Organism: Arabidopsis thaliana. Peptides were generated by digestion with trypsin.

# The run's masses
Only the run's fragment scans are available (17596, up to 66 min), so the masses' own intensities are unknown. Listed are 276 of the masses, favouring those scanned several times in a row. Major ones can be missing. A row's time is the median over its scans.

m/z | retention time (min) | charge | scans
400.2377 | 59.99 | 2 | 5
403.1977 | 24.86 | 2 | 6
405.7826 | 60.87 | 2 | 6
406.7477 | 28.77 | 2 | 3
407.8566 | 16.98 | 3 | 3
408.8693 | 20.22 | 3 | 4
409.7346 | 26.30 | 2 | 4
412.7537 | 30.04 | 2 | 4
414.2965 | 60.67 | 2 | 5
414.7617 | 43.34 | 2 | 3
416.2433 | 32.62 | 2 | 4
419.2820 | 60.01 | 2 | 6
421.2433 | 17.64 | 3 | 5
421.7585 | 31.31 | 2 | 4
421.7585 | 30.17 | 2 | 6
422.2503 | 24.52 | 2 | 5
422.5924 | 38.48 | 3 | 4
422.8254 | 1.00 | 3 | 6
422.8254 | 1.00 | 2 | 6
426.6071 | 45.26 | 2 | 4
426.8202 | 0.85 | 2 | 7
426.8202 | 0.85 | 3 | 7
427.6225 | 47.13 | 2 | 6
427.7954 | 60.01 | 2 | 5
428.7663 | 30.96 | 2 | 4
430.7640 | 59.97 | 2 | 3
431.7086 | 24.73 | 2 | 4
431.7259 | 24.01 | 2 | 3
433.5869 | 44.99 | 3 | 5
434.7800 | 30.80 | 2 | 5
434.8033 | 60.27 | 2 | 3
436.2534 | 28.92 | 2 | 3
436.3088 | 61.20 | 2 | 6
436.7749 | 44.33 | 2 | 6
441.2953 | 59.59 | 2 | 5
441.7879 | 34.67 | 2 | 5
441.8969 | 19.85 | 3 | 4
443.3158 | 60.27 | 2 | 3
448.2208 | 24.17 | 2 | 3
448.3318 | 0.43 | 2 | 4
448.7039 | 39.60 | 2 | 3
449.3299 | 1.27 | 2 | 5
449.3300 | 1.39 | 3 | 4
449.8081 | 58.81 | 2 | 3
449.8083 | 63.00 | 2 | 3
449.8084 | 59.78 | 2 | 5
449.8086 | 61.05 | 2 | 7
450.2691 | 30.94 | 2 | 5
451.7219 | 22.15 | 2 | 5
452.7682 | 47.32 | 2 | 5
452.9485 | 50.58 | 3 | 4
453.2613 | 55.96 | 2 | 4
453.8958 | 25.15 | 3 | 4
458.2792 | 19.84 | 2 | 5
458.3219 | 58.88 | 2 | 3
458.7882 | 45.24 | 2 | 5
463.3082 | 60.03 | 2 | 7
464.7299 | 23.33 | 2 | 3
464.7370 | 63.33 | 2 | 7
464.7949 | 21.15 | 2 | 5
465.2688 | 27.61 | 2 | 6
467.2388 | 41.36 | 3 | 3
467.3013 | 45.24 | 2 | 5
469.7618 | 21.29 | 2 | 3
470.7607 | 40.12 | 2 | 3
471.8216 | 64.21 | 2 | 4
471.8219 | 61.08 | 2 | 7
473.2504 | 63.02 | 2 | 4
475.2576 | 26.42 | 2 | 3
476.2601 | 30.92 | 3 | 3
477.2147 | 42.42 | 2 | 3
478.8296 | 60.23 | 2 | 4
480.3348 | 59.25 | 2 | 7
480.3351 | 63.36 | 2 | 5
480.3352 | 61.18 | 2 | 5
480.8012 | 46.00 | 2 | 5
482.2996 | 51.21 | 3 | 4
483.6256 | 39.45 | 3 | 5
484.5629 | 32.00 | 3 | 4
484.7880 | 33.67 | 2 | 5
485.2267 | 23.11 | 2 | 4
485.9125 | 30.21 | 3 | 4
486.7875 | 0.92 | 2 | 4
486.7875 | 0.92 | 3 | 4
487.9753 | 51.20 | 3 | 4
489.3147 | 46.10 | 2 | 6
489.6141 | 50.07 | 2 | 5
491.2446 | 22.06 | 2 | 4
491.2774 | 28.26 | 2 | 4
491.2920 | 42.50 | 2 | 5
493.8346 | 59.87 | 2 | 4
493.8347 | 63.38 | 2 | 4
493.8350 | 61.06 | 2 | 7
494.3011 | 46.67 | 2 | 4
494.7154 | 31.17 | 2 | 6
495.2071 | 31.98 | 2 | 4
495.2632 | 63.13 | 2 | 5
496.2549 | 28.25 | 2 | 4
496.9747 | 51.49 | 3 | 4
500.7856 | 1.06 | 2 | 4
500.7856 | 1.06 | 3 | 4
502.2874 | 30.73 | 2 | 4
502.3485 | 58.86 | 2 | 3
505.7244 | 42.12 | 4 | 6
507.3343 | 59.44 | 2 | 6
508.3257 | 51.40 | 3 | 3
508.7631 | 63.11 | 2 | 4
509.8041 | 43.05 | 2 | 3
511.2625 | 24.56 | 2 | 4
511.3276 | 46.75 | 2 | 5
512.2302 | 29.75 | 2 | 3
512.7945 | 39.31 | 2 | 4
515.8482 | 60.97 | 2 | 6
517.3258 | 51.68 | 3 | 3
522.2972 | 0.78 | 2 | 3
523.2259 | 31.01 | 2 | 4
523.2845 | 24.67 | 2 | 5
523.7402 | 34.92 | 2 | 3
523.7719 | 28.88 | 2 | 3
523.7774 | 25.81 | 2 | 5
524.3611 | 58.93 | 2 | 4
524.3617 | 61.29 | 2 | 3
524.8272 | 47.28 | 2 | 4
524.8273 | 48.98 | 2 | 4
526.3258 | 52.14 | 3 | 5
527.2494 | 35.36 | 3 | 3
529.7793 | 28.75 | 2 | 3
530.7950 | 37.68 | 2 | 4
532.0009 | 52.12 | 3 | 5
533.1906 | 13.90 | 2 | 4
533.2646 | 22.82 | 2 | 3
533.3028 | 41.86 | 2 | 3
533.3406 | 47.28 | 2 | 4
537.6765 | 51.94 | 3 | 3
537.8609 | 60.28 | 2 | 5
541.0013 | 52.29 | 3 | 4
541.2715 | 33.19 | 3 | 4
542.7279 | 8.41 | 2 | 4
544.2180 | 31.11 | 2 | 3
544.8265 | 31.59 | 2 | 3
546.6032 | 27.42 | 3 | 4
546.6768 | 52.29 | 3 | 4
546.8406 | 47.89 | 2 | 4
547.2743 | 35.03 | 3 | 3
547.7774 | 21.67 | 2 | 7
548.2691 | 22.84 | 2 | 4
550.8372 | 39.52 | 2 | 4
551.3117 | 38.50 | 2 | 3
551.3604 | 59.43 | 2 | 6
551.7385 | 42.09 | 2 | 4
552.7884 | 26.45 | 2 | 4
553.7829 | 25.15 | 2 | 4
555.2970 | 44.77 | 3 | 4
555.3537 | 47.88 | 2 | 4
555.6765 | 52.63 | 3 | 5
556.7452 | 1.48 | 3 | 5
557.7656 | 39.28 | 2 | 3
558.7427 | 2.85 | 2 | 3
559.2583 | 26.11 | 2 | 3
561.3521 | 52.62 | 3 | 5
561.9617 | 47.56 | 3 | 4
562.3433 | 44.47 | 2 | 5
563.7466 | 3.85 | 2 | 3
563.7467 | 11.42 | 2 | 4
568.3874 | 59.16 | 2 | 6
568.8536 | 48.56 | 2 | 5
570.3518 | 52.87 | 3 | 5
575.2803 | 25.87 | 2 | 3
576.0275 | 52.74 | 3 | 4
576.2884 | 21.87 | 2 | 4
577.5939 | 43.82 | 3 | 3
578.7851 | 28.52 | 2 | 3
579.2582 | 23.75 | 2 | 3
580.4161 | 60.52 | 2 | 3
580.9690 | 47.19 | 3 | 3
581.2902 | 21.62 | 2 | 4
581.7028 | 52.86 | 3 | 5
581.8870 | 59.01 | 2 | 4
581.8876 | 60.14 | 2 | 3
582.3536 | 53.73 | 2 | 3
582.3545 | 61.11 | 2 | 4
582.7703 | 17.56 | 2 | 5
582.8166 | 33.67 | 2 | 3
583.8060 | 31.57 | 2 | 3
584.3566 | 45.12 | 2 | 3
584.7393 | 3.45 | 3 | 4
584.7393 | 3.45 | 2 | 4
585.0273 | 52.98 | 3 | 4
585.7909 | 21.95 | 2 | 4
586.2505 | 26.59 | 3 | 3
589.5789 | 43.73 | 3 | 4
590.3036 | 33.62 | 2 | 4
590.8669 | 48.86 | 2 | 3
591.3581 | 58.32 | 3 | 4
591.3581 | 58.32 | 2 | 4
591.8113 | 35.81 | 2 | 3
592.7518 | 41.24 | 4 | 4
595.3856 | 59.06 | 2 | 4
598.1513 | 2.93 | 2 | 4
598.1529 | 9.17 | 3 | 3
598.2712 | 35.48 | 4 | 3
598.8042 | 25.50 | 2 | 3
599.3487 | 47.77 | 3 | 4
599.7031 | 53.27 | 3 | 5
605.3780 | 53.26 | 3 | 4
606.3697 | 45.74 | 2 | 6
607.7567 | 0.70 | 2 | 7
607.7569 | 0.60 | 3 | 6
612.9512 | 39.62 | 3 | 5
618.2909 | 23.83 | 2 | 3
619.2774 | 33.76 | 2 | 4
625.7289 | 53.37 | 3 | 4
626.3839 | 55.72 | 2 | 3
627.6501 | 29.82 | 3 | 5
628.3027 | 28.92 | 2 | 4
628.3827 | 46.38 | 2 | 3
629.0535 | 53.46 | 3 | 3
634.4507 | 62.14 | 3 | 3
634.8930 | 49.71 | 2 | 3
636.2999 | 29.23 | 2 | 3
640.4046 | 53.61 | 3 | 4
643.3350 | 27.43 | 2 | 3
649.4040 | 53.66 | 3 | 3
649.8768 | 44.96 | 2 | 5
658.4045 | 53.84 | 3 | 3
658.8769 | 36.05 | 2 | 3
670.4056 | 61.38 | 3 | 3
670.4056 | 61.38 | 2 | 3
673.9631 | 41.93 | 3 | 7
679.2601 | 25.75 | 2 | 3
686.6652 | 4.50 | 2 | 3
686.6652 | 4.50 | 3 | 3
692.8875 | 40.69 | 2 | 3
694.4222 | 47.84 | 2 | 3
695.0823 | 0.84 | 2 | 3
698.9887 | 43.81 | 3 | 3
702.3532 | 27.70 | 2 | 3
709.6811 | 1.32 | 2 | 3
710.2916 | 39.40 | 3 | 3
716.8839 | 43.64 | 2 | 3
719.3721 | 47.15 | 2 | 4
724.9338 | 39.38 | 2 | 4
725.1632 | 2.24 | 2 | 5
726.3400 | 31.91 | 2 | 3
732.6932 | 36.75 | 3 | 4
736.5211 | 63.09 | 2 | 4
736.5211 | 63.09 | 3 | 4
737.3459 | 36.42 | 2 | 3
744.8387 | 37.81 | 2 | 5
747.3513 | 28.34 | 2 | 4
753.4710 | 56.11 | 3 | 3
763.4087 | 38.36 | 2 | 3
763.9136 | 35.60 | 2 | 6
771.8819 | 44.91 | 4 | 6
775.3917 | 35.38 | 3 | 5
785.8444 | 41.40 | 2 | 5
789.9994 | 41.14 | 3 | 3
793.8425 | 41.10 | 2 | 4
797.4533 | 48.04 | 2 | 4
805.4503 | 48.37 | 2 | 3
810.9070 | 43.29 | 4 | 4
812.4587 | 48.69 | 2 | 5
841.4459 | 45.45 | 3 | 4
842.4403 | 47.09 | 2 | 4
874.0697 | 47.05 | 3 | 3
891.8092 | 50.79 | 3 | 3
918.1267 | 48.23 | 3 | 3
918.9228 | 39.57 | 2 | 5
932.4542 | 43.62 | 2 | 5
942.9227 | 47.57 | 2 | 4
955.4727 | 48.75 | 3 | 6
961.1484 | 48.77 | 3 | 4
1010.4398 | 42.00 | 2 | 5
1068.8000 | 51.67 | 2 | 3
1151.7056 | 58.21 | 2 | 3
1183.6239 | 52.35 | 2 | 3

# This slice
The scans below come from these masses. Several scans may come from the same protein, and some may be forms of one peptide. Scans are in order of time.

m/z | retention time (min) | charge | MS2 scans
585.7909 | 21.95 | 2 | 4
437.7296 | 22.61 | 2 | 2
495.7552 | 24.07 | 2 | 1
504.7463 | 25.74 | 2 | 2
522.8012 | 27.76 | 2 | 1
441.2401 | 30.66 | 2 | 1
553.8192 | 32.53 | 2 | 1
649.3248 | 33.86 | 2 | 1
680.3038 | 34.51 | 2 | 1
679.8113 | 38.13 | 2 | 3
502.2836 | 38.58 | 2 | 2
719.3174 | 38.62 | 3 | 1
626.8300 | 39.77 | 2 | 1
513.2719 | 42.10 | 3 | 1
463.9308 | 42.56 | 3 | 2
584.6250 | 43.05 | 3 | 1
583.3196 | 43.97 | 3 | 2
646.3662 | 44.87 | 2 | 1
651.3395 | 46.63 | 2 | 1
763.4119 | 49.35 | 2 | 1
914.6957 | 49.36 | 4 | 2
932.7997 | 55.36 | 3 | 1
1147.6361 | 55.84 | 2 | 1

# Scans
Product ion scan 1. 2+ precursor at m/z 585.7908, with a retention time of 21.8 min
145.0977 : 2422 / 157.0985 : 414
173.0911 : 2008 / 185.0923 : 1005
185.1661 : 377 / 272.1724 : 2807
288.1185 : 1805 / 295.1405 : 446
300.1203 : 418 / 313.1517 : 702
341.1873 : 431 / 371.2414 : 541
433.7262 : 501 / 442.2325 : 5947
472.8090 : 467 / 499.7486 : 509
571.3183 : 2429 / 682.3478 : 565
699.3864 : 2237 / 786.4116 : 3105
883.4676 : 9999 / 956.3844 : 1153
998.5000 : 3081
Candidate sequences:
  TADPSQEAVPR (prob. 0.99)
Source protein: Sucrose nonfermenting 4-like protein (SNF4, Q944A6)
Annotation:
145.0977 : 2422 "a2+" / 157.0985 : 414 "PS-CO internal"
173.0911 : 2008 "b2+" / 185.0923 : 1005 "PS internal"
185.1661 : 377 "n/a" / 272.1724 : 2807 "y2+"
288.1185 : 1805 "b3+" / 295.1405 : 446 "PSQ-H2O internal"
300.1203 : 418 "DPS internal" / 313.1517 : 702 "PSQ internal"
341.1873 : 431 "y6-H2O++" / 371.2414 : 541 "y3+"
433.7262 : 501 "y8-NH3++" / 442.2325 : 5947 "y8++"
472.8090 : 467 "n/a" / 499.7486 : 509 "y9++"
571.3183 : 2429 "y5+" / 682.3478 : 565 "y6-NH3+"
699.3864 : 2237 "y6+" / 786.4116 : 3105 "y7+"
883.4676 : 9999 "y8+" / 956.3844 : 1153 "n/a"
998.5000 : 3081 "y9+"

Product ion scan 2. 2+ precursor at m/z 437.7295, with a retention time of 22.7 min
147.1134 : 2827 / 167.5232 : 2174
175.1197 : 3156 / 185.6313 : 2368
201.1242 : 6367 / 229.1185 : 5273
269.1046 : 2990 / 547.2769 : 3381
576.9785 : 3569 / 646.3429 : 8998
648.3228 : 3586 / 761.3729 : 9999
Candidate sequences:
  LDVEEAAK (prob. 0.98)
Source protein: Surfeit locus protein 6 (AN1_LOCUS21330, A0A654FYJ4)
Annotation:
147.1134 : 2827 "y1+" / 167.5232 : 2174 "n/a"
175.1197 : 3156 "n/a" / 185.6313 : 2368 "n/a"
201.1242 : 6367 "a2+" / 229.1185 : 5273 "b2+"
269.1046 : 2990 "n/a" / 547.2769 : 3381 "y5+"
576.9785 : 3569 "n/a" / 646.3429 : 8998 "y6+"
648.3228 : 3586 "n/a" / 761.3729 : 9999 "y7+"

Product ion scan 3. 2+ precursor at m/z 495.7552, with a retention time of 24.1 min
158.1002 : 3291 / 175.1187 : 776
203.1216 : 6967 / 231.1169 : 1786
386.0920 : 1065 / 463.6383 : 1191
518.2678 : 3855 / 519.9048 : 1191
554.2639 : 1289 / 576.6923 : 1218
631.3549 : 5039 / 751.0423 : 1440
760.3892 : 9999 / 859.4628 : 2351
Candidate sequences:
  MVELTNQR (prob. 0.99)
Source protein: Multiple organellar RNA editing factor 6, mitochondrial (MORF6, O82169)
Annotation:
158.1002 : 3291 "n/a" / 175.1187 : 776 "y1+"
203.1216 : 6967 "a2+" / 231.1169 : 1786 "b2+"
386.0920 : 1065 "n/a" / 463.6383 : 1191 "n/a"
518.2678 : 3855 "y4+" / 519.9048 : 1191 "n/a"
554.2639 : 1289 "n/a" / 576.6923 : 1218 "n/a"
631.3549 : 5039 "y5+" / 751.0423 : 1440 "n/a"
760.3892 : 9999 "y6+" / 859.4628 : 2351 "y7+"

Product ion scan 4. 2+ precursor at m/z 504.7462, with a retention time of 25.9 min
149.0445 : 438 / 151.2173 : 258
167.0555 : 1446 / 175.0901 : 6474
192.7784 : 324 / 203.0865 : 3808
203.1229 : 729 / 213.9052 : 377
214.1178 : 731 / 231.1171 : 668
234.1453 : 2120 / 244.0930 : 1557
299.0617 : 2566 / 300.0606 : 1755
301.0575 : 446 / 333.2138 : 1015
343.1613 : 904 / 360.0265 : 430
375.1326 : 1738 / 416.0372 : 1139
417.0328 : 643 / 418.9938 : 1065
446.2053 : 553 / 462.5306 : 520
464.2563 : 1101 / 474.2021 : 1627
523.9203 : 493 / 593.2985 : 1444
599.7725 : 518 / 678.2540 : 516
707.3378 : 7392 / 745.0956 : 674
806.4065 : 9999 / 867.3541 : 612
Candidate sequences:
  AMVNEMVSK (prob. 0.99)
Source protein: Mitochondrial import inner membrane translocase subunit TIM8 (TIM8, Q9XGY4)
Annotation:
149.0445 : 438 "n/a" / 151.2173 : 258 "n/a"
167.0555 : 1446 "n/a" / 175.0901 : 6474 "a2+"
192.7784 : 324 "n/a" / 203.0865 : 3808 "b2+"
203.1229 : 729 "MV-CO internal" / 213.9052 : 377 "n/a"
214.1178 : 731 "VN internal" / 231.1171 : 668 "MV internal"
234.1453 : 2120 "y2+" / 244.0930 : 1557 "NE internal"
299.0617 : 2566 "n/a" / 300.0606 : 1755 "n/a"
301.0575 : 446 "n/a" / 333.2138 : 1015 "y3+"
343.1613 : 904 "VNE internal" / 360.0265 : 430 "n/a"
375.1326 : 1738 "NEM internal" / 416.0372 : 1139 "n/a"
417.0328 : 643 "n/a" / 418.9938 : 1065 "n/a"
446.2053 : 553 "n/a" / 462.5306 : 520 "n/a"
464.2563 : 1101 "y4+" / 474.2021 : 1627 "MVNE internal"
523.9203 : 493 "n/a" / 593.2985 : 1444 "y5+"
599.7725 : 518 "n/a" / 678.2540 : 516 "n/a"
707.3378 : 7392 "y6+" / 745.0956 : 674 "n/a"
806.4065 : 9999 "y7+" / 867.3541 : 612 "n/a"

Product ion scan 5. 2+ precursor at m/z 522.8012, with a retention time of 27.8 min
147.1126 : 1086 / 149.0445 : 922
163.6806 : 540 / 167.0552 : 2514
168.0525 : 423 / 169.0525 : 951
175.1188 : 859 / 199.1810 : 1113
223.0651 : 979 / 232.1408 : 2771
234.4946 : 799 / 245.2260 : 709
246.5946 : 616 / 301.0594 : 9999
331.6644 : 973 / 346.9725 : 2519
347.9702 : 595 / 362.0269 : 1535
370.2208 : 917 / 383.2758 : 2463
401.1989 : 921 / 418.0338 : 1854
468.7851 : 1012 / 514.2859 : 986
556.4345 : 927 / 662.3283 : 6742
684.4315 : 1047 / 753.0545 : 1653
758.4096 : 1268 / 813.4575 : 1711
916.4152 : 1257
Candidate sequences:
  LLRPGFEGR (prob. 0.95)
Source protein: Surfeit locus protein 6 (AN1_LOCUS21330, A0A654FYJ4)
Annotation:
147.1126 : 1086 "n/a" / 149.0445 : 922 "n/a"
163.6806 : 540 "n/a" / 167.0552 : 2514 "n/a"
168.0525 : 423 "n/a" / 169.0525 : 951 "n/a"
175.1188 : 859 "y1+" / 199.1810 : 1113 "a2+"
223.0651 : 979 "n/a" / 232.1408 : 2771 "y2+"
234.4946 : 799 "n/a" / 245.2260 : 709 "n/a"
246.5946 : 616 "n/a" / 301.0594 : 9999 "n/a"
331.6644 : 973 "y6++" / 346.9725 : 2519 "n/a"
347.9702 : 595 "n/a" / 362.0269 : 1535 "n/a"
370.2208 : 917 "n/a" / 383.2758 : 2463 "b3+"
401.1989 : 921 "y7-NH3++" / 418.0338 : 1854 "n/a"
468.7851 : 1012 "n/a" / 514.2859 : 986 "precursor-NH3++"
556.4345 : 927 "n/a" / 662.3283 : 6742 "y6+"
684.4315 : 1047 "b6+" / 753.0545 : 1653 "n/a"
758.4096 : 1268 "n/a" / 813.4575 : 1711 "b7+"
916.4152 : 1257 "n/a"

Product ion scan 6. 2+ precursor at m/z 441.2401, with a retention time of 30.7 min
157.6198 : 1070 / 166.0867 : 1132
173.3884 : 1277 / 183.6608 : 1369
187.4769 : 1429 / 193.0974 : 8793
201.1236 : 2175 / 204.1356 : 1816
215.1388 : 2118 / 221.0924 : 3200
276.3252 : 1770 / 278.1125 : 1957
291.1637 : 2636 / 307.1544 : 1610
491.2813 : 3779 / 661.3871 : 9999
Candidate sequences:
  GYGLSISGK (prob. 0.99)
Source protein: Monofunctional riboflavin biosynthesis protein RIBA 2, chloroplastic (RIBA2, Q6NLQ7)
Annotation:
157.6198 : 1070 "n/a" / 166.0867 : 1132 "n/a"
173.3884 : 1277 "n/a" / 183.6608 : 1369 "n/a"
187.4769 : 1429 "n/a" / 193.0974 : 8793 "a2+"
201.1236 : 2175 "LS internal" / 204.1356 : 1816 "y2+"
215.1388 : 2118 "n/a" / 221.0924 : 3200 "b2+"
276.3252 : 1770 "n/a" / 278.1125 : 1957 "b3+"
291.1637 : 2636 "y3+" / 307.1544 : 1610 "n/a"
491.2813 : 3779 "y5+" / 661.3871 : 9999 "y7+"

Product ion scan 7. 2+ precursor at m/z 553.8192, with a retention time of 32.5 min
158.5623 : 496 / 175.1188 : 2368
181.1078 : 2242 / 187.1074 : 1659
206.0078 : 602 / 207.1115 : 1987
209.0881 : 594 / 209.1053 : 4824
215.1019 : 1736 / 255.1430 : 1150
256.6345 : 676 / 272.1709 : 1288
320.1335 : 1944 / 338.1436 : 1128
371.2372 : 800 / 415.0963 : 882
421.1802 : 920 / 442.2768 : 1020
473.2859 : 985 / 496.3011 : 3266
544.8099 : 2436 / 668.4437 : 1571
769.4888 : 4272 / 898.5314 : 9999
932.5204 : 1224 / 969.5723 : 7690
Candidate sequences:
  HAETILAVPR (prob. 0.99)
Source protein: hypothetical protein (AT9943_LOCUS16460, A0A7G2F0D8)
Annotation:
158.5623 : 496 "n/a" / 175.1188 : 2368 "y1+"
181.1078 : 2242 "a2+" / 187.1074 : 1659 "n/a"
206.0078 : 602 "n/a" / 207.1115 : 1987 "n/a"
209.0881 : 594 "n/a" / 209.1053 : 4824 "b2+"
215.1019 : 1736 "n/a" / 255.1430 : 1150 "y2-NH3+"
256.6345 : 676 "n/a" / 272.1709 : 1288 "y2+"
320.1335 : 1944 "b3-H2O+" / 338.1436 : 1128 "b3+"
371.2372 : 800 "y3+" / 415.0963 : 882 "n/a"
421.1802 : 920 "b4-H2O+" / 442.2768 : 1020 "y4+"
473.2859 : 985 "n/a" / 496.3011 : 3266 "n/a"
544.8099 : 2436 "precursor-H2O++" / 668.4437 : 1571 "y6+"
769.4888 : 4272 "y7+" / 898.5314 : 9999 "y8+"
932.5204 : 1224 "b9+" / 969.5723 : 7690 "y9+"

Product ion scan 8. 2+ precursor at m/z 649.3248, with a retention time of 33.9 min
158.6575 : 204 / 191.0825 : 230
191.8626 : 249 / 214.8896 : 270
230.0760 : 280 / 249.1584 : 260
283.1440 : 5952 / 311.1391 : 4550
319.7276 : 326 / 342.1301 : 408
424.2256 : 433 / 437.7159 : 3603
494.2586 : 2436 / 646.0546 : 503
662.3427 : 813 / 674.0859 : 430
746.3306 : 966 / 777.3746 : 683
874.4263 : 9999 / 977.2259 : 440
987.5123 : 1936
Candidate sequences:
  FYLPDETERK (prob. 0.90)
Source protein: Surfeit locus protein 6 (AN1_LOCUS21330, A0A654FYJ4)
Annotation:
158.6575 : 204 "n/a" / 191.0825 : 230 "n/a"
191.8626 : 249 "n/a" / 214.8896 : 270 "n/a"
230.0760 : 280 "n/a" / 249.1584 : 260 "n/a"
283.1440 : 5952 "a2+" / 311.1391 : 4550 "b2+"
319.7276 : 326 "n/a" / 342.1301 : 408 "PDE internal"
424.2256 : 433 "b3+" / 437.7159 : 3603 "y7++"
494.2586 : 2436 "y8++" / 646.0546 : 503 "n/a"
662.3427 : 813 "y5+" / 674.0859 : 430 "n/a"
746.3306 : 966 "n/a" / 777.3746 : 683 "y6+"
874.4263 : 9999 "y7+" / 977.2259 : 440 "n/a"
987.5123 : 1936 "y8+"

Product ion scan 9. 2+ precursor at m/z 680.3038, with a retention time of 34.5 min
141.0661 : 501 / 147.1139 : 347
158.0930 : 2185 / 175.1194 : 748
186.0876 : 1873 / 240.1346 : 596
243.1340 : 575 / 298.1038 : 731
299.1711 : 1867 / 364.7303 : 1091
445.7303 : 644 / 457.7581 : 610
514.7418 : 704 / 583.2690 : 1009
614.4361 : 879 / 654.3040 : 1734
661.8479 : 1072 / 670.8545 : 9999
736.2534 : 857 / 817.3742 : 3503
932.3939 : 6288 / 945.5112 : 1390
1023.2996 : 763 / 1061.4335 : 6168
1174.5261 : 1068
Candidate sequences:
  NALEN(+0.98)YAYNMR (prob. 0.99)
Source protein: Heat shock 70 kDa protein 1 (HSP70-1, P22953) (or a close relative)
Annotation:
141.0661 : 501 "n/a" / 147.1139 : 347 "n/a"
158.0930 : 2185 "a2+" / 175.1194 : 748 "y1+"
186.0876 : 1873 "b2+" / 240.1346 : 596 "n/a"
243.1340 : 575 "LE internal" / 298.1038 : 731 "n/a"
299.1711 : 1867 "b3+" / 364.7303 : 1091 "n/a"
445.7303 : 644 "n/a" / 457.7581 : 610 "n/a"
514.7418 : 704 "n/a" / 583.2690 : 1009 "y4+"
614.4361 : 879 "n/a" / 654.3040 : 1734 "y5+"
661.8479 : 1072 "n/a" / 670.8545 : 9999 "n/a"
736.2534 : 857 "n/a" / 817.3742 : 3503 "y6+"
932.3939 : 6288 "y7+" / 945.5112 : 1390 "n/a"
1023.2996 : 763 "n/a" / 1061.4335 : 6168 "y8+"
1174.5261 : 1068 "y9+"

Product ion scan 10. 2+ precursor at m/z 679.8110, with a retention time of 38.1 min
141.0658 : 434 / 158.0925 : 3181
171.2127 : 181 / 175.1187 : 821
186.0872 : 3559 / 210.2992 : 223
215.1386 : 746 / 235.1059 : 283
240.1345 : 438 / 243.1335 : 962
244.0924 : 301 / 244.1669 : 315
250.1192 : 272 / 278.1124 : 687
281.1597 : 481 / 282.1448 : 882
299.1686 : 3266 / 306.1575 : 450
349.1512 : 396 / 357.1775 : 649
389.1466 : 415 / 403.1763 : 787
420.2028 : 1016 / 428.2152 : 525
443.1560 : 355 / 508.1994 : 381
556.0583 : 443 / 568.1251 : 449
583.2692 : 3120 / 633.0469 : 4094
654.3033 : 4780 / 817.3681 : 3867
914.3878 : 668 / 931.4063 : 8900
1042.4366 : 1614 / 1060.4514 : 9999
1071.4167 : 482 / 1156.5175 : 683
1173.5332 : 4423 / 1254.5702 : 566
Relative to scan 9, this peptide measures about 0.99 Da lighter. Recurring here: that scan's b2+, b3+, y1+, y4+, y5+ and y6+. Moved by the same mass: that scan's y7+ to 931.4063, y8+ to 1060.4514, y9+ to 1173.5332.
Candidate sequences:
  NALENYAYNMR (prob. 0.99)
Source protein: Heat shock 70 kDa protein 1 (HSP70-1, P22953) (or a close relative)
Annotation:
141.0658 : 434 "n/a" / 158.0925 : 3181 "a2+"
171.2127 : 181 "n/a" / 175.1187 : 821 "y1+"
186.0872 : 3559 "b2+" / 210.2992 : 223 "n/a"
215.1386 : 746 "LE-CO internal" / 235.1059 : 283 "YA internal"
240.1345 : 438 "n/a" / 243.1335 : 962 "LE internal"
244.0924 : 301 "EN internal" / 244.1669 : 315 "n/a"
250.1192 : 272 "NY-CO internal" / 278.1124 : 687 "NY internal"
281.1597 : 481 "b3-H2O+" / 282.1448 : 882 "b3-NH3+"
299.1686 : 3266 "b3+" / 306.1575 : 450 "y2+"
349.1512 : 396 "NYA internal" / 357.1775 : 649 "LEN internal"
389.1466 : 415 "n/a" / 403.1763 : 787 "y3-NH3+"
420.2028 : 1016 "y3+" / 428.2152 : 525 "b4+"
443.1560 : 355 "n/a" / 508.1994 : 381 "n/a"
556.0583 : 443 "n/a" / 568.1251 : 449 "n/a"
583.2692 : 3120 "y4+" / 633.0469 : 4094 "n/a"
654.3033 : 4780 "y5+" / 817.3681 : 3867 "y6+"
914.3878 : 668 "y7-NH3+" / 931.4063 : 8900 "y7+"
1042.4366 : 1614 "y8-H2O+" / 1060.4514 : 9999 "y8+"
1071.4167 : 482 "n/a" / 1156.5175 : 683 "y9-NH3+"
1173.5332 : 4423 "y9+" / 1254.5702 : 566 "n/a"

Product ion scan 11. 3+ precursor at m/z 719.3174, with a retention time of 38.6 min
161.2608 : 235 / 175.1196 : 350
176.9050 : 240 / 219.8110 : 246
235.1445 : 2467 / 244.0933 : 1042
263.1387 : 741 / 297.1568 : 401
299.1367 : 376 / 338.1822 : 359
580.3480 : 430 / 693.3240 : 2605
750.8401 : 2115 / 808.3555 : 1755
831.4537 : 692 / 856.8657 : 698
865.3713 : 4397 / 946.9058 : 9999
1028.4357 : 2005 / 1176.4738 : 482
Candidate sequences:
  VYYNDDGFELSENDYRR isolated at M+1 (prob. 0.90)
Source protein: FCS-Like Zinc finger 13 (FLZ13, Q8GRN0)
Annotation:
161.2608 : 235 "n/a" / 175.1196 : 350 "y1+"
176.9050 : 240 "n/a" / 219.8110 : 246 "n/a"
235.1445 : 2467 "a2+" / 244.0933 : 1042 "EN internal"
263.1387 : 741 "b2+" / 297.1568 : 401 "n/a"
299.1367 : 376 "n/a" / 338.1822 : 359 "n/a"
580.3480 : 430 "n/a" / 693.3240 : 2605 "y11++"
750.8401 : 2115 "y12++" / 808.3555 : 1755 "y13++"
831.4537 : 692 "n/a" / 856.8657 : 698 "y14-NH3++"
865.3713 : 4397 "y14++" / 946.9058 : 9999 "y15++"
1028.4357 : 2005 "y16++" / 1176.4738 : 482 "n/a"

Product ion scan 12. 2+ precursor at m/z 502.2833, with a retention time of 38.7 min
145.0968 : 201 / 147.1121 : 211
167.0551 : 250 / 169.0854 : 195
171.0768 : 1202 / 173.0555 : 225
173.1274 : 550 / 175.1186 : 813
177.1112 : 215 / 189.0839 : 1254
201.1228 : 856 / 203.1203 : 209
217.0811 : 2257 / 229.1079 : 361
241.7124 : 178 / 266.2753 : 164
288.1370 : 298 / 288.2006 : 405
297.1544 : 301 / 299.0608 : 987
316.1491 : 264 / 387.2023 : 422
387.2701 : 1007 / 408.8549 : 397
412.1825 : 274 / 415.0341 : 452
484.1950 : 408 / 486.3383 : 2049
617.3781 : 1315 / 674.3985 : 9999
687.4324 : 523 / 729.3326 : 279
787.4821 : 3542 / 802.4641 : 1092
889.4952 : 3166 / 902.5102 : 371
Candidate sequences:
  TDIGMVVIR (prob. 0.99)
Source protein: Probable small nuclear ribonucleoprotein G (At2g23930, O82221)
Annotation:
145.0968 : 201 "n/a" / 147.1121 : 211 "n/a"
167.0551 : 250 "n/a" / 169.0854 : 195 "n/a"
171.0768 : 1202 "n/a" / 173.0555 : 225 "n/a"
173.1274 : 550 "n/a" / 175.1186 : 813 "y1+"
177.1112 : 215 "n/a" / 189.0839 : 1254 "a2+"
201.1228 : 856 "n/a" / 203.1203 : 209 "n/a"
217.0811 : 2257 "b2+" / 229.1079 : 361 "n/a"
241.7124 : 178 "n/a" / 266.2753 : 164 "n/a"
288.1370 : 298 "GMV internal" / 288.2006 : 405 "y2+"
297.1544 : 301 "n/a" / 299.0608 : 987 "n/a"
316.1491 : 264 "n/a" / 387.2023 : 422 "GMVV internal"
387.2701 : 1007 "y3+" / 408.8549 : 397 "n/a"
412.1825 : 274 "n/a" / 415.0341 : 452 "n/a"
484.1950 : 408 "n/a" / 486.3383 : 2049 "y4+"
617.3781 : 1315 "y5+" / 674.3985 : 9999 "y6+"
687.4324 : 523 "n/a" / 729.3326 : 279 "n/a"
787.4821 : 3542 "y7+" / 802.4641 : 1092 "n/a"
889.4952 : 3166 "n/a" / 902.5102 : 371 "y8+"
Likely also present: ISDINSLLK (2+, m/z 501.79): 147.1121 y1+ | 201.1228 b2+ | 316.1491 b3+ | 687.4324 y6+ | 802.4641 y7+ | 889.4952 y8+

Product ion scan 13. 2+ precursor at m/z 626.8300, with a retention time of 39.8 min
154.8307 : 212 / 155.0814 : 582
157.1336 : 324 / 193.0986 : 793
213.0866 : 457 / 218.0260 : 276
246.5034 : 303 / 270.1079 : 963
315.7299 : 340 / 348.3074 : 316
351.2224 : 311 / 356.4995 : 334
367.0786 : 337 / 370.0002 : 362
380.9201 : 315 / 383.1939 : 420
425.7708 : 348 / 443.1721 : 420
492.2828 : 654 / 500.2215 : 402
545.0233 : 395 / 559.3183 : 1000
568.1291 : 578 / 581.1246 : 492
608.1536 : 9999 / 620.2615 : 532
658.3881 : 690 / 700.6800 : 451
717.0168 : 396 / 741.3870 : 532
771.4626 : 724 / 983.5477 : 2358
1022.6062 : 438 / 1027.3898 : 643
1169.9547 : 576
Candidate sequences:
  GPDPDLVAIAER (prob. 0.90)
Source protein: Cytosolic Fe-S cluster assembly factor NBP35 (NBP35, Q8H1Q2)
Annotation:
154.8307 : 212 "n/a" / 155.0814 : 582 "b2+"
157.1336 : 324 "n/a" / 193.0986 : 793 "n/a"
213.0866 : 457 "n/a" / 218.0260 : 276 "n/a"
246.5034 : 303 "n/a" / 270.1079 : 963 "b3+"
315.7299 : 340 "n/a" / 348.3074 : 316 "n/a"
351.2224 : 311 "n/a" / 356.4995 : 334 "n/a"
367.0786 : 337 "n/a" / 370.0002 : 362 "n/a"
380.9201 : 315 "n/a" / 383.1939 : 420 "n/a"
425.7708 : 348 "n/a" / 443.1721 : 420 "n/a"
492.2828 : 654 "y9++" / 500.2215 : 402 "n/a"
545.0233 : 395 "n/a" / 559.3183 : 1000 "y5+"
568.1291 : 578 "n/a" / 581.1246 : 492 "n/a"
608.1536 : 9999 "n/a" / 620.2615 : 532 "n/a"
658.3881 : 690 "y6+" / 700.6800 : 451 "n/a"
717.0168 : 396 "n/a" / 741.3870 : 532 "n/a"
771.4626 : 724 "y7+" / 983.5477 : 2358 "y9+"
1022.6062 : 438 "n/a" / 1027.3898 : 643 "n/a"
1169.9547 : 576 "n/a"

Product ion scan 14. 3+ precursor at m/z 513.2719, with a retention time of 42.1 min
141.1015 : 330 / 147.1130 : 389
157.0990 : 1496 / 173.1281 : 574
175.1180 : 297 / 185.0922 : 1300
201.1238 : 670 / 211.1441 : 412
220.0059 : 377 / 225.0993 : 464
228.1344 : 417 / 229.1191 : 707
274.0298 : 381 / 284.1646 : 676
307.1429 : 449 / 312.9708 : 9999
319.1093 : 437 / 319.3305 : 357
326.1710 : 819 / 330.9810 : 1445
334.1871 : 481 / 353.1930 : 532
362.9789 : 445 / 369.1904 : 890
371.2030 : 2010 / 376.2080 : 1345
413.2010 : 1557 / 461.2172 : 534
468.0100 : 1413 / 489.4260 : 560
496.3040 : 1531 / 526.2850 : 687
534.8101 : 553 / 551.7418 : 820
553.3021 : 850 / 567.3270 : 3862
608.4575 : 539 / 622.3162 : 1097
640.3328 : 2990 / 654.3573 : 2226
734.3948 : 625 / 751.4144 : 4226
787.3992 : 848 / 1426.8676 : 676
Candidate sequences:
  SPLDLNFPSPVHSK (prob. 0.99)
Source protein: FCS-Like Zinc finger 13 (FLZ13, Q8GRN0)
Annotation:
141.1015 : 330 "n/a" / 147.1130 : 389 "y1+"
157.0990 : 1496 "a2+" / 173.1281 : 574 "n/a"
175.1180 : 297 "n/a" / 185.0922 : 1300 "b2+"
201.1238 : 670 "LD-CO internal" / 211.1441 : 412 "PL internal"
220.0059 : 377 "n/a" / 225.0993 : 464 "HS internal"
228.1344 : 417 "LN internal" / 229.1191 : 707 "LD internal"
274.0298 : 381 "n/a" / 284.1646 : 676 "y5++"
307.1429 : 449 "n/a" / 312.9708 : 9999 "n/a"
319.1093 : 437 "n/a" / 319.3305 : 357 "n/a"
326.1710 : 819 "PLD internal" / 330.9810 : 1445 "n/a"
334.1871 : 481 "PVH internal" / 353.1930 : 532 "y3-H2O+"
362.9789 : 445 "n/a" / 369.1904 : 890 "n/a"
371.2030 : 2010 "y3+" / 376.2080 : 1345 "y7++"
413.2010 : 1557 "b4+" / 461.2172 : 534 "n/a"
468.0100 : 1413 "n/a" / 489.4260 : 560 "n/a"
496.3040 : 1531 "n/a" / 526.2850 : 687 "b5+"
534.8101 : 553 "n/a" / 551.7418 : 820 "n/a"
553.3021 : 850 "PLDLN internal" / 567.3270 : 3862 "y5+"
608.4575 : 539 "n/a" / 622.3162 : 1097 "b6-H2O+"
640.3328 : 2990 "b6+" / 654.3573 : 2226 "y6+"
734.3948 : 625 "y7-NH3+" / 751.4144 : 4226 "y7+"
787.3992 : 848 "b7+" / 1426.8676 : 676 "n/a"

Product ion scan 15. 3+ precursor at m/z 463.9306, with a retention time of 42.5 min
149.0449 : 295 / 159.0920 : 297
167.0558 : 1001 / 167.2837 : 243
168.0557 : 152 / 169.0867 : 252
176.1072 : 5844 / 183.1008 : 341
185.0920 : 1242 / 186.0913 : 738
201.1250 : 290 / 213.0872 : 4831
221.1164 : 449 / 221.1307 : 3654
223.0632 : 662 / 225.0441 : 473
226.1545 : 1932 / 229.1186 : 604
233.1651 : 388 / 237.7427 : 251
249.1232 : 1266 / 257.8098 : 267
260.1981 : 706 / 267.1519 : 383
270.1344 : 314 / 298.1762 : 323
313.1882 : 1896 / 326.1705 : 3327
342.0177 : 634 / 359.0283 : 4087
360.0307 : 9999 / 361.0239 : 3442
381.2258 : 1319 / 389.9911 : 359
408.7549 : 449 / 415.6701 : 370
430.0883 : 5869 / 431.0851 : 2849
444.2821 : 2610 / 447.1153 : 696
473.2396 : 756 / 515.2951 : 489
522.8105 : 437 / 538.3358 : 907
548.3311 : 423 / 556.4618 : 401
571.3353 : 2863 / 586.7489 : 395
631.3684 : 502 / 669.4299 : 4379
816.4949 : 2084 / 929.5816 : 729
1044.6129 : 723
Candidate sequences:
  FTPDIFPKPSKL (prob. 0.99)
Source protein: Sterol carrier protein 2 (SCP2, Q9FMN0)
Annotation:
149.0449 : 295 "n/a" / 159.0920 : 297 "n/a"
167.0558 : 1001 "n/a" / 167.2837 : 243 "n/a"
168.0557 : 152 "n/a" / 169.0867 : 252 "n/a"
176.1072 : 5844 "n/a" / 183.1008 : 341 "n/a"
185.0920 : 1242 "n/a" / 186.0913 : 738 "n/a"
201.1250 : 290 "n/a" / 213.0872 : 4831 "n/a"
221.1164 : 449 "n/a" / 221.1307 : 3654 "a2+"
223.0632 : 662 "n/a" / 225.0441 : 473 "n/a"
226.1545 : 1932 "n/a" / 229.1186 : 604 "n/a"
233.1651 : 388 "n/a" / 237.7427 : 251 "n/a"
249.1232 : 1266 "b2+" / 257.8098 : 267 "n/a"
260.1981 : 706 "y2+" / 267.1519 : 383 "n/a"
270.1344 : 314 "n/a" / 298.1762 : 323 "n/a"
313.1882 : 1896 "KPS internal" / 326.1705 : 3327 "PDI internal"
342.0177 : 634 "n/a" / 359.0283 : 4087 "n/a"
360.0307 : 9999 "n/a" / 361.0239 : 3442 "n/a"
381.2258 : 1319 "y10+++" / 389.9911 : 359 "n/a"
408.7549 : 449 "y7++" / 415.6701 : 370 "n/a"
430.0883 : 5869 "n/a" / 431.0851 : 2849 "n/a"
444.2821 : 2610 "y4+" / 447.1153 : 696 "n/a"
473.2396 : 756 "PDIF internal" / 515.2951 : 489 "n/a"
522.8105 : 437 "y9++" / 538.3358 : 907 "PKPSK internal"
548.3311 : 423 "n/a" / 556.4618 : 401 "n/a"
571.3353 : 2863 "y10++" / 586.7489 : 395 "n/a"
631.3684 : 502 "n/a" / 669.4299 : 4379 "y6+"
816.4949 : 2084 "y7+" / 929.5816 : 729 "y8+"
1044.6129 : 723 "y9+"

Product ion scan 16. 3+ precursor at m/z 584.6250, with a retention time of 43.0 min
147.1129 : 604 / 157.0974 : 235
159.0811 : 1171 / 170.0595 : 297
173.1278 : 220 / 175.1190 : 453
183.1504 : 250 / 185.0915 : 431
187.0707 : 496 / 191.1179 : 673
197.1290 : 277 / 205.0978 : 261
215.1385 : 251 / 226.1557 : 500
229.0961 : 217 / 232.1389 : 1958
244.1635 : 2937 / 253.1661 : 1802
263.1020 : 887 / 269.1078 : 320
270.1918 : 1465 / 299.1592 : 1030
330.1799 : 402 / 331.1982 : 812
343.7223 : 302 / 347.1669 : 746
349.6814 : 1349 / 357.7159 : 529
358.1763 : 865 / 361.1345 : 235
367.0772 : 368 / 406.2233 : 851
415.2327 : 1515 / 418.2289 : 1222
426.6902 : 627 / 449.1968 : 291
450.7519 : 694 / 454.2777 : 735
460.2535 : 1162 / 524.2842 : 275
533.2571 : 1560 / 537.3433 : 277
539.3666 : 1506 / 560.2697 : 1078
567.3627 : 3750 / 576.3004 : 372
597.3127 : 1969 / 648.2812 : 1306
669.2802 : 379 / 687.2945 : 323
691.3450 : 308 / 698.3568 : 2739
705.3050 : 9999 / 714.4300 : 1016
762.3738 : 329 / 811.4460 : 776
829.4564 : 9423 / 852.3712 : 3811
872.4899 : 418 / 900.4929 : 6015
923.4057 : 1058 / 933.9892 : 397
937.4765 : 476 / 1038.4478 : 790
Candidate sequences:
  IRPSLFDAFGDDSSPK (prob. 0.99)
Source protein: Metacaspase-4 (AMC4, O64517)
Annotation:
147.1129 : 604 "y1+" / 157.0974 : 235 "y3-H2O++"
159.0811 : 1171 "n/a" / 170.0595 : 297 "n/a"
173.1278 : 220 "n/a" / 175.1190 : 453 "b3-H2O++"
183.1504 : 250 "n/a" / 185.0915 : 431 "PS internal"
187.0707 : 496 "DA internal" / 191.1179 : 673 "n/a"
197.1290 : 277 "n/a" / 205.0978 : 261 "FG internal"
215.1385 : 251 "n/a" / 226.1557 : 500 "y2-H2O+"
229.0961 : 217 "n/a" / 232.1389 : 1958 "n/a"
244.1635 : 2937 "y2+" / 253.1661 : 1802 "b2-NH3+"
263.1020 : 887 "FD internal" / 269.1078 : 320 "n/a"
270.1918 : 1465 "b2+" / 299.1592 : 1030 "n/a"
330.1799 : 402 "n/a" / 331.1982 : 812 "y3+"
343.7223 : 302 "n/a" / 347.1669 : 746 "n/a"
349.6814 : 1349 "n/a" / 357.7159 : 529 "b6++"
358.1763 : 865 "n/a" / 361.1345 : 235 "n/a"
367.0772 : 368 "n/a" / 406.2233 : 851 "b7-H2O++"
415.2327 : 1515 "b7++" / 418.2289 : 1222 "y4+"
426.6902 : 627 "y8++" / 449.1968 : 291 "n/a"
450.7519 : 694 "b8++" / 454.2777 : 735 "b4+"
460.2535 : 1162 "n/a" / 524.2842 : 275 "b9++"
533.2571 : 1560 "y5+" / 537.3433 : 277 "n/a"
539.3666 : 1506 "a5+" / 560.2697 : 1078 "PSLFD internal"
567.3627 : 3750 "b5+" / 576.3004 : 372 "n/a"
597.3127 : 1969 "n/a" / 648.2812 : 1306 "y6+"
669.2802 : 379 "n/a" / 687.2945 : 323 "y7-H2O+"
691.3450 : 308 "n/a" / 698.3568 : 2739 "n/a"
705.3050 : 9999 "y7+" / 714.4300 : 1016 "b6+"
762.3738 : 329 "n/a" / 811.4460 : 776 "b7-H2O+"
829.4564 : 9423 "b7+" / 852.3712 : 3811 "y8+"
872.4899 : 418 "n/a" / 900.4929 : 6015 "b8+"
923.4057 : 1058 "y9+" / 933.9892 : 397 "n/a"
937.4765 : 476 "n/a" / 1038.4478 : 790 "y10+"

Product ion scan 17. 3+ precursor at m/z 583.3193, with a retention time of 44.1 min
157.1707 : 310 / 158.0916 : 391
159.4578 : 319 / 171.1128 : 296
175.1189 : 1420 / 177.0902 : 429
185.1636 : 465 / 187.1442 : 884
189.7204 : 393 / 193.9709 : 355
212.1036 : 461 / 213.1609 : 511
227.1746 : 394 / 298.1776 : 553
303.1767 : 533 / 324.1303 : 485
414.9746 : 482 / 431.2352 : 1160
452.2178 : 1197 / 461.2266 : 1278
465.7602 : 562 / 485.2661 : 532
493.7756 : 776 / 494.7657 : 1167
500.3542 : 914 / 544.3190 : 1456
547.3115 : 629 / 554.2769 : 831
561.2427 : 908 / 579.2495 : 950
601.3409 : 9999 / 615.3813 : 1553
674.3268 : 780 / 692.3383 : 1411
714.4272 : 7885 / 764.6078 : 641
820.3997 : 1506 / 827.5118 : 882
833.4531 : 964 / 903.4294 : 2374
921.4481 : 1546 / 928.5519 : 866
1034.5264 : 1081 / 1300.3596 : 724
Candidate sequences:
  GEHPASLQTLLGIQQR (prob. 0.99)
Source protein: Chorismate synthase (CBE1, Q56YR0)
Annotation:
157.1707 : 310 "n/a" / 158.0916 : 391 "y1-NH3+"
159.4578 : 319 "n/a" / 171.1128 : 296 "LG internal"
175.1189 : 1420 "y1+" / 177.0902 : 429 "n/a"
185.1636 : 465 "n/a" / 187.1442 : 884 "n/a"
189.7204 : 393 "n/a" / 193.9709 : 355 "n/a"
212.1036 : 461 "n/a" / 213.1609 : 511 "n/a"
227.1746 : 394 "LL internal" / 298.1776 : 553 "n/a"
303.1767 : 533 "y2+" / 324.1303 : 485 "b3+"
414.9746 : 482 "n/a" / 431.2352 : 1160 "y3+"
452.2178 : 1197 "b9-H2O++" / 461.2266 : 1278 "b9++"
465.7602 : 562 "n/a" / 485.2661 : 532 "n/a"
493.7756 : 776 "n/a" / 494.7657 : 1167 "n/a"
500.3542 : 914 "n/a" / 544.3190 : 1456 "y4+"
547.3115 : 629 "n/a" / 554.2769 : 831 "n/a"
561.2427 : 908 "b6-H2O+" / 579.2495 : 950 "b6+"
601.3409 : 9999 "y5+" / 615.3813 : 1553 "n/a"
674.3268 : 780 "b7-H2O+" / 692.3383 : 1411 "b7+"
714.4272 : 7885 "y6+" / 764.6078 : 641 "n/a"
820.3997 : 1506 "b8+" / 827.5118 : 882 "y7+"
833.4531 : 964 "n/a" / 903.4294 : 2374 "b9-H2O+"
921.4481 : 1546 "b9+" / 928.5519 : 866 "y8+"
1034.5264 : 1081 "b10+" / 1300.3596 : 724 "n/a"

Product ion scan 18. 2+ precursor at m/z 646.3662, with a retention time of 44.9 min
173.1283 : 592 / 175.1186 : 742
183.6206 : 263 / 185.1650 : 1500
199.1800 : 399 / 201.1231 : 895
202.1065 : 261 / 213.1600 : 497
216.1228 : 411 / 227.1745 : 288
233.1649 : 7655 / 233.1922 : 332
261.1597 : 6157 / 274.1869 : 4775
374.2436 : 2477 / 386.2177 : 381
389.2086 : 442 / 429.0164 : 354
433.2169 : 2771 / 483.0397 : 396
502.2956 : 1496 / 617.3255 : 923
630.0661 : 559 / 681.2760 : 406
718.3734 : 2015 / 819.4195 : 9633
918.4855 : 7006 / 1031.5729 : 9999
Candidate sequences:
  FILVTTDLDVR (prob. 0.99)
Source protein: Trafficking protein particle complex subunit 2-like protein (At2g20930, A0A178VLL4)
Annotation:
173.1283 : 592 "VT-CO internal" / 175.1186 : 742 "y1+"
183.6206 : 263 "n/a" / 185.1650 : 1500 "LV-CO internal"
199.1800 : 399 "IL-CO internal" / 201.1231 : 895 "VT internal"
202.1065 : 261 "n/a" / 213.1600 : 497 "LV internal"
216.1228 : 411 "n/a" / 227.1745 : 288 "IL internal"
233.1649 : 7655 "a2+" / 233.1922 : 332 "n/a"
261.1597 : 6157 "b2+" / 274.1869 : 4775 "y2+"
374.2436 : 2477 "b3+" / 386.2177 : 381 "n/a"
389.2086 : 442 "n/a" / 429.0164 : 354 "n/a"
433.2169 : 2771 "n/a" / 483.0397 : 396 "n/a"
502.2956 : 1496 "y4+" / 617.3255 : 923 "y5+"
630.0661 : 559 "n/a" / 681.2760 : 406 "n/a"
718.3734 : 2015 "y6+" / 819.4195 : 9633 "y7+"
918.4855 : 7006 "y8+" / 1031.5729 : 9999 "y9+"

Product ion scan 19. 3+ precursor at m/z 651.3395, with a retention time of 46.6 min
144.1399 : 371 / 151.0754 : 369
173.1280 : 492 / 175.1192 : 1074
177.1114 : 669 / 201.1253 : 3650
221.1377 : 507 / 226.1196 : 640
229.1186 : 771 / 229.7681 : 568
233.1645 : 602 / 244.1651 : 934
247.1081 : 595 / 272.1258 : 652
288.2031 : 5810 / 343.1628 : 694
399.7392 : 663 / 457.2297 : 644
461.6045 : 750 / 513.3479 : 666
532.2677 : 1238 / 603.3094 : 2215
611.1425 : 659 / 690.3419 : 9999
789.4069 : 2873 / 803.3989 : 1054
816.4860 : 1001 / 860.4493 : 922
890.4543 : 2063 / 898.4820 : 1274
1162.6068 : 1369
Candidate sequences:
  DIIDKEIAYTVSAEDIR isolated at M+1 (prob. 0.99)
Source protein: hypothetical protein (AT9943_LOCUS12062, A0A7G2EQI7)
Annotation:
144.1399 : 371 "n/a" / 151.0754 : 369 "n/a"
173.1280 : 492 "n/a" / 175.1192 : 1074 "y1+"
177.1114 : 669 "n/a" / 201.1253 : 3650 "a2+"
221.1377 : 507 "n/a" / 226.1196 : 640 "n/a"
229.1186 : 771 "b2+" / 229.7681 : 568 "n/a"
233.1645 : 602 "n/a" / 244.1651 : 934 "n/a"
247.1081 : 595 "n/a" / 272.1258 : 652 "n/a"
288.2031 : 5810 "y2+" / 343.1628 : 694 "n/a"
399.7392 : 663 "n/a" / 457.2297 : 644 "b4+"
461.6045 : 750 "n/a" / 513.3479 : 666 "n/a"
532.2677 : 1238 "y4+" / 603.3094 : 2215 "y5+"
611.1425 : 659 "n/a" / 690.3419 : 9999 "y6+"
789.4069 : 2873 "y7+" / 803.3989 : 1054 "n/a"
816.4860 : 1001 "n/a" / 860.4493 : 922 "n/a"
890.4543 : 2063 "y8+" / 898.4820 : 1274 "b8+"
1162.6068 : 1369 "b10+"

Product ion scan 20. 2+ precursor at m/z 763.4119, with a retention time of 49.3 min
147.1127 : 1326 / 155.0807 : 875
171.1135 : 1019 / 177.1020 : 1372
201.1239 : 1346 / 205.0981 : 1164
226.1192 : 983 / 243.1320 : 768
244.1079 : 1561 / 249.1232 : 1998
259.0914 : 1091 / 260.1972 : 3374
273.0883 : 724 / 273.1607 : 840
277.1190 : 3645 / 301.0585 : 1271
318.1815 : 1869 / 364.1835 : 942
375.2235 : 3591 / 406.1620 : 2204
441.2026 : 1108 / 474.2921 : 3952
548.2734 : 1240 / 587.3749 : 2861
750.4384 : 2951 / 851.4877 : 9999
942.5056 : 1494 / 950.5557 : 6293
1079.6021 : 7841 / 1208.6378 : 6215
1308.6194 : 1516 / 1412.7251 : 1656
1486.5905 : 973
Candidate sequences:
  LGFEEVTYIVDLK (prob. 0.99)
Source protein: Sterol carrier protein 2 (SCP2, Q9FMN0)
Annotation:
147.1127 : 1326 "y1+" / 155.0807 : 875 "n/a"
171.1135 : 1019 "b2+" / 177.1020 : 1372 "GF-CO internal"
201.1239 : 1346 "VT internal" / 205.0981 : 1164 "GF internal"
226.1192 : 983 "n/a" / 243.1320 : 768 "n/a"
244.1079 : 1561 "n/a" / 249.1232 : 1998 "FE-CO internal"
259.0914 : 1091 "EE internal" / 260.1972 : 3374 "y2+"
273.0883 : 724 "n/a" / 273.1607 : 840 "n/a"
277.1190 : 3645 "FE internal" / 301.0585 : 1271 "n/a"
318.1815 : 1869 "b3+" / 364.1835 : 942 "VTY internal"
375.2235 : 3591 "y3+" / 406.1620 : 2204 "FEE internal"
441.2026 : 1108 "n/a" / 474.2921 : 3952 "y4+"
548.2734 : 1240 "n/a" / 587.3749 : 2861 "y5+"
750.4384 : 2951 "y6+" / 851.4877 : 9999 "y7+"
942.5056 : 1494 "n/a" / 950.5557 : 6293 "y8+"
1079.6021 : 7841 "y9+" / 1208.6378 : 6215 "y10+"
1308.6194 : 1516 "n/a" / 1412.7251 : 1656 "y12+"
1486.5905 : 973 "n/a"

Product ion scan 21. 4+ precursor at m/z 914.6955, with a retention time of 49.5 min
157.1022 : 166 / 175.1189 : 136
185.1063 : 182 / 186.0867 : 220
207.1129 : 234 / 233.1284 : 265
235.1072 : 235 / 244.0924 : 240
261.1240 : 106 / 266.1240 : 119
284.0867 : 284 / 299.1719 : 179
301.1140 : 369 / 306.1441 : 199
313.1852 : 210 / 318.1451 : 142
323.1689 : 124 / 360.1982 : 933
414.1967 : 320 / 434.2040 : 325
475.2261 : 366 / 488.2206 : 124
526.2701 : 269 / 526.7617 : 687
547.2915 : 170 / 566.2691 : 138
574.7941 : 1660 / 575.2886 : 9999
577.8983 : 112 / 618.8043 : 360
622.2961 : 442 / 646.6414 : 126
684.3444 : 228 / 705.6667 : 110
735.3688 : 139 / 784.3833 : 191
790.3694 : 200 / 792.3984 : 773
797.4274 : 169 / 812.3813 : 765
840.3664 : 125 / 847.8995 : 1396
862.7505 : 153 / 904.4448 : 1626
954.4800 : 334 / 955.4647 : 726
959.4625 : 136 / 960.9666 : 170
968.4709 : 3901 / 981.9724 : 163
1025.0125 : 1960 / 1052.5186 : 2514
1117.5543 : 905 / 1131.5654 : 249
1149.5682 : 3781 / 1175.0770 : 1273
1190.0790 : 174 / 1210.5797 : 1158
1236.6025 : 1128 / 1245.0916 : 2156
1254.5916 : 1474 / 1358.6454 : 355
Candidate sequences:
  AYAQIHLDDMTVHQALQLGQDASPPYGIFN(+0.98)GQR (prob. 0.99)
Source protein: Sucrose nonfermenting 4-like protein (SNF4, Q944A6)
Annotation:
157.1022 : 166 "n/a" / 175.1189 : 136 "y1+"
185.1063 : 182 "n/a" / 186.0867 : 220 "GQ internal"
207.1129 : 234 "a2+" / 233.1284 : 265 "PY-CO internal"
235.1072 : 235 "b2+" / 244.0924 : 240 "QD internal"
261.1240 : 106 "PY internal" / 266.1240 : 119 "HQ internal"
284.0867 : 284 "n/a" / 299.1719 : 179 "QLG internal"
301.1140 : 369 "GQD internal" / 306.1441 : 199 "b3+"
313.1852 : 210 "AQI internal" / 318.1451 : 142 "PYG internal"
323.1689 : 124 "n/a" / 360.1982 : 933 "y3+"
414.1967 : 320 "LGQD internal" / 434.2040 : 325 "b4+"
475.2261 : 366 "y4+" / 488.2206 : 124 "n/a"
526.2701 : 269 "n/a" / 526.7617 : 687 "y9++"
547.2915 : 170 "b5+" / 566.2691 : 138 "n/a"
574.7941 : 1660 "n/a" / 575.2886 : 9999 "y10++"
577.8983 : 112 "n/a" / 618.8043 : 360 "y11++"
622.2961 : 442 "y5+" / 646.6414 : 126 "n/a"
684.3444 : 228 "b6+" / 705.6667 : 110 "n/a"
735.3688 : 139 "y6+" / 784.3833 : 191 "n/a"
790.3694 : 200 "n/a" / 792.3984 : 773 "y7+"
797.4274 : 169 "b7+" / 812.3813 : 765 "b14++"
840.3664 : 125 "n/a" / 847.8995 : 1396 "b15++"
862.7505 : 153 "n/a" / 904.4448 : 1626 "b16++"
954.4800 : 334 "n/a" / 955.4647 : 726 "y8+"
959.4625 : 136 "b17-H2O++" / 960.9666 : 170 "n/a"
968.4709 : 3901 "b17++" / 981.9724 : 163 "n/a"
1025.0125 : 1960 "b18++" / 1052.5186 : 2514 "y9+"
1117.5543 : 905 "b20++" / 1131.5654 : 249 "n/a"
1149.5682 : 3781 "y10+" / 1175.0770 : 1273 "b21++"
1190.0790 : 174 "n/a" / 1210.5797 : 1158 "b22++"
1236.6025 : 1128 "y11+" / 1245.0916 : 2156 "b23-H2O++"
1254.5916 : 1474 "n/a" / 1358.6454 : 355 "b12+"

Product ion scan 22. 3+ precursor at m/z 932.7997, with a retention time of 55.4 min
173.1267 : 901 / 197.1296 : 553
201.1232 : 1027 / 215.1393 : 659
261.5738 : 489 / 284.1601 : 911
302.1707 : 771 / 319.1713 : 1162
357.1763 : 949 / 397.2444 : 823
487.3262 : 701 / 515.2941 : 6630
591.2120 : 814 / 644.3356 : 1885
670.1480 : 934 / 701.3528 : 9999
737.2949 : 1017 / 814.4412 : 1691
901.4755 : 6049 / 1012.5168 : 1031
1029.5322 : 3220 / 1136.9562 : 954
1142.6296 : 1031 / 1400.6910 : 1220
Candidate sequences:
  SLTLENLFGSAFMNELQSIGEPVSGR (prob. 0.90)
Source protein: Chorismate synthase (CBE1, Q56YR0)
Annotation:
173.1267 : 901 "a2+" / 197.1296 : 553 "PV internal"
201.1232 : 1027 "b2+" / 215.1393 : 659 "LT internal"
261.5738 : 489 "n/a" / 284.1601 : 911 "b3-H2O+"
302.1707 : 771 "b3+" / 319.1713 : 1162 "y3+"
357.1763 : 949 "LEN internal" / 397.2444 : 823 "b4-H2O+"
487.3262 : 701 "n/a" / 515.2941 : 6630 "y5+"
591.2120 : 814 "n/a" / 644.3356 : 1885 "y6+"
670.1480 : 934 "n/a" / 701.3528 : 9999 "y7+"
737.2949 : 1017 "n/a" / 814.4412 : 1691 "y8+"
901.4755 : 6049 "y9+" / 1012.5168 : 1031 "n/a"
1029.5322 : 3220 "y10+" / 1136.9562 : 954 "n/a"
1142.6296 : 1031 "n/a" / 1400.6910 : 1220 "n/a"

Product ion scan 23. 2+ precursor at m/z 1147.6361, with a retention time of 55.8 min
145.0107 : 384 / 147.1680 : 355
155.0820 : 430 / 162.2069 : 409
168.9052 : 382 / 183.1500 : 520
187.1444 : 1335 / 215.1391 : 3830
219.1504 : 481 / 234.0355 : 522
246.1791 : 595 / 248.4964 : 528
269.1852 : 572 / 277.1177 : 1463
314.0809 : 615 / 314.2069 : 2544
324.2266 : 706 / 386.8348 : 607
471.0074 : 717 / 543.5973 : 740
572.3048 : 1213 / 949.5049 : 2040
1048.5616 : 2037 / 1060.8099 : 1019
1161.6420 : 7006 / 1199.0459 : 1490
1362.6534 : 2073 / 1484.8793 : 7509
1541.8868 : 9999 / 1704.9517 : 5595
Candidate sequences:
  TLVFEYGPLILVNAEEFLVK (prob. 0.90)
Source protein: Pulmonary surfactant-associated protein B (AT9943_LOCUS13360, A0A7G2EQK4)
Annotation:
145.0107 : 384 "n/a" / 147.1680 : 355 "n/a"
155.0820 : 430 "GP internal" / 162.2069 : 409 "n/a"
168.9052 : 382 "n/a" / 183.1500 : 520 "n/a"
187.1444 : 1335 "a2+" / 215.1391 : 3830 "b2+"
219.1504 : 481 "n/a" / 234.0355 : 522 "n/a"
246.1791 : 595 "y2+" / 248.4964 : 528 "n/a"
269.1852 : 572 "n/a" / 277.1177 : 1463 "FE internal"
314.0809 : 615 "n/a" / 314.2069 : 2544 "b3+"
324.2266 : 706 "PLI internal" / 386.8348 : 607 "n/a"
471.0074 : 717 "n/a" / 543.5973 : 740 "n/a"
572.3048 : 1213 "b5-H2O+" / 949.5049 : 2040 "y8+"
1048.5616 : 2037 "y9+" / 1060.8099 : 1019 "n/a"
1161.6420 : 7006 "y10+" / 1199.0459 : 1490 "n/a"
1362.6534 : 2073 "n/a" / 1484.8793 : 7509 "y13+"
1541.8868 : 9999 "y14+" / 1704.9517 : 5595 "y15+"

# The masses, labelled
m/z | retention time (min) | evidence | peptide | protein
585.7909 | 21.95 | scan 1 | TADPSQEAVPR | SNF4
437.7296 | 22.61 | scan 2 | LDVEEAAK | Surfeit locus protein 6 (A0A654FYJ4)
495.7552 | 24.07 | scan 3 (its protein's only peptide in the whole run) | MVELTNQR | MORF6 (rests on one peptide)
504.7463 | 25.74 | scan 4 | AMVNEMVSK | TIM8
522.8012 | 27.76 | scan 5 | LLRPGFEGR | Surfeit locus protein 6 (A0A654FYJ4)
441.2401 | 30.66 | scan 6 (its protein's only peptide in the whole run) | GYGLSISGK | RIBA2 (rests on one peptide)
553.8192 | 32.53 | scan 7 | HAETILAVPR | hypothetical protein (A0A7G2F0D8)
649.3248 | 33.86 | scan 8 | FYLPDETERK | Surfeit locus protein 6 (A0A654FYJ4)
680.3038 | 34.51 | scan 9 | NALEN(+0.98)YAYNMR | HSP70-1 (or a close relative)
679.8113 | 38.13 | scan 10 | NALENYAYNMR | HSP70-1 (or a close relative)
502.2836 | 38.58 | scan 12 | TDIGMVVIR | At2g23930
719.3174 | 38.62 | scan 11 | VYYNDDGFELSENDYRR isolated at M+1 | FLZ13
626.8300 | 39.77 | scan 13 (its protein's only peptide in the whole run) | GPDPDLVAIAER | NBP35 (rests on one peptide)
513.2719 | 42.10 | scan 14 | SPLDLNFPSPVHSK | FLZ13
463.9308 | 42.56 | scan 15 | FTPDIFPKPSKL | SCP2
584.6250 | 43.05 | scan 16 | IRPSLFDAFGDDSSPK | AMC4
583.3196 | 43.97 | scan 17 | GEHPASLQTLLGIQQR | CBE1
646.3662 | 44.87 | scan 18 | FILVTTDLDVR | Trafficking protein particle complex subunit 2-like protein (A0A178VLL4)
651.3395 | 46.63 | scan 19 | DIIDKEIAYTVSAEDIR isolated at M+1 | hypothetical protein (A0A7G2EQI7)
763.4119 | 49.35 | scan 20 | LGFEEVTYIVDLK | SCP2
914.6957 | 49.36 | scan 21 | AYAQIHLDDMTVHQALQLGQDASPPYGIFN(+0.98)GQR | SNF4
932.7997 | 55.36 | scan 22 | SLTLENLFGSAFMNELQSIGEPVSGR | CBE1
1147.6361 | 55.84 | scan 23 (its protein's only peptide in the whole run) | TLVFEYGPLILVNAEEFLVK | Pulmonary surfactant-associated protein B (A0A7G2EQK4) (rests on one peptide)

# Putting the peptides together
- Scans 1 and 21: 2 peptides of Sucrose nonfermenting 4-like protein (SNF4, Q944A6). These scans cover residues 130-140 and 404-436 of its 487 residues.
- Scans 2, 5 and 8: 3 peptides of Surfeit locus protein 6 (AN1_LOCUS21330, A0A654FYJ4). These scans cover residues 42-51, 228-235 and 368-376 of its 386 residues.
- Scans 11 and 14: 2 peptides of FCS-Like Zinc finger 13 (FLZ13, Q8GRN0). These scans cover residues 38-51 and 109-125 of its 222 residues.
- Scans 15 and 20: 2 peptides of Sterol carrier protein 2 (SCP2, Q9FMN0). These scans cover residues 44-56 and 112-123 of its 123 residues.
- Scans 17 and 22: 2 peptides of Chorismate synthase (CBE1, Q56YR0). These scans cover residues 664-689 and 943-958 of its 991 residues.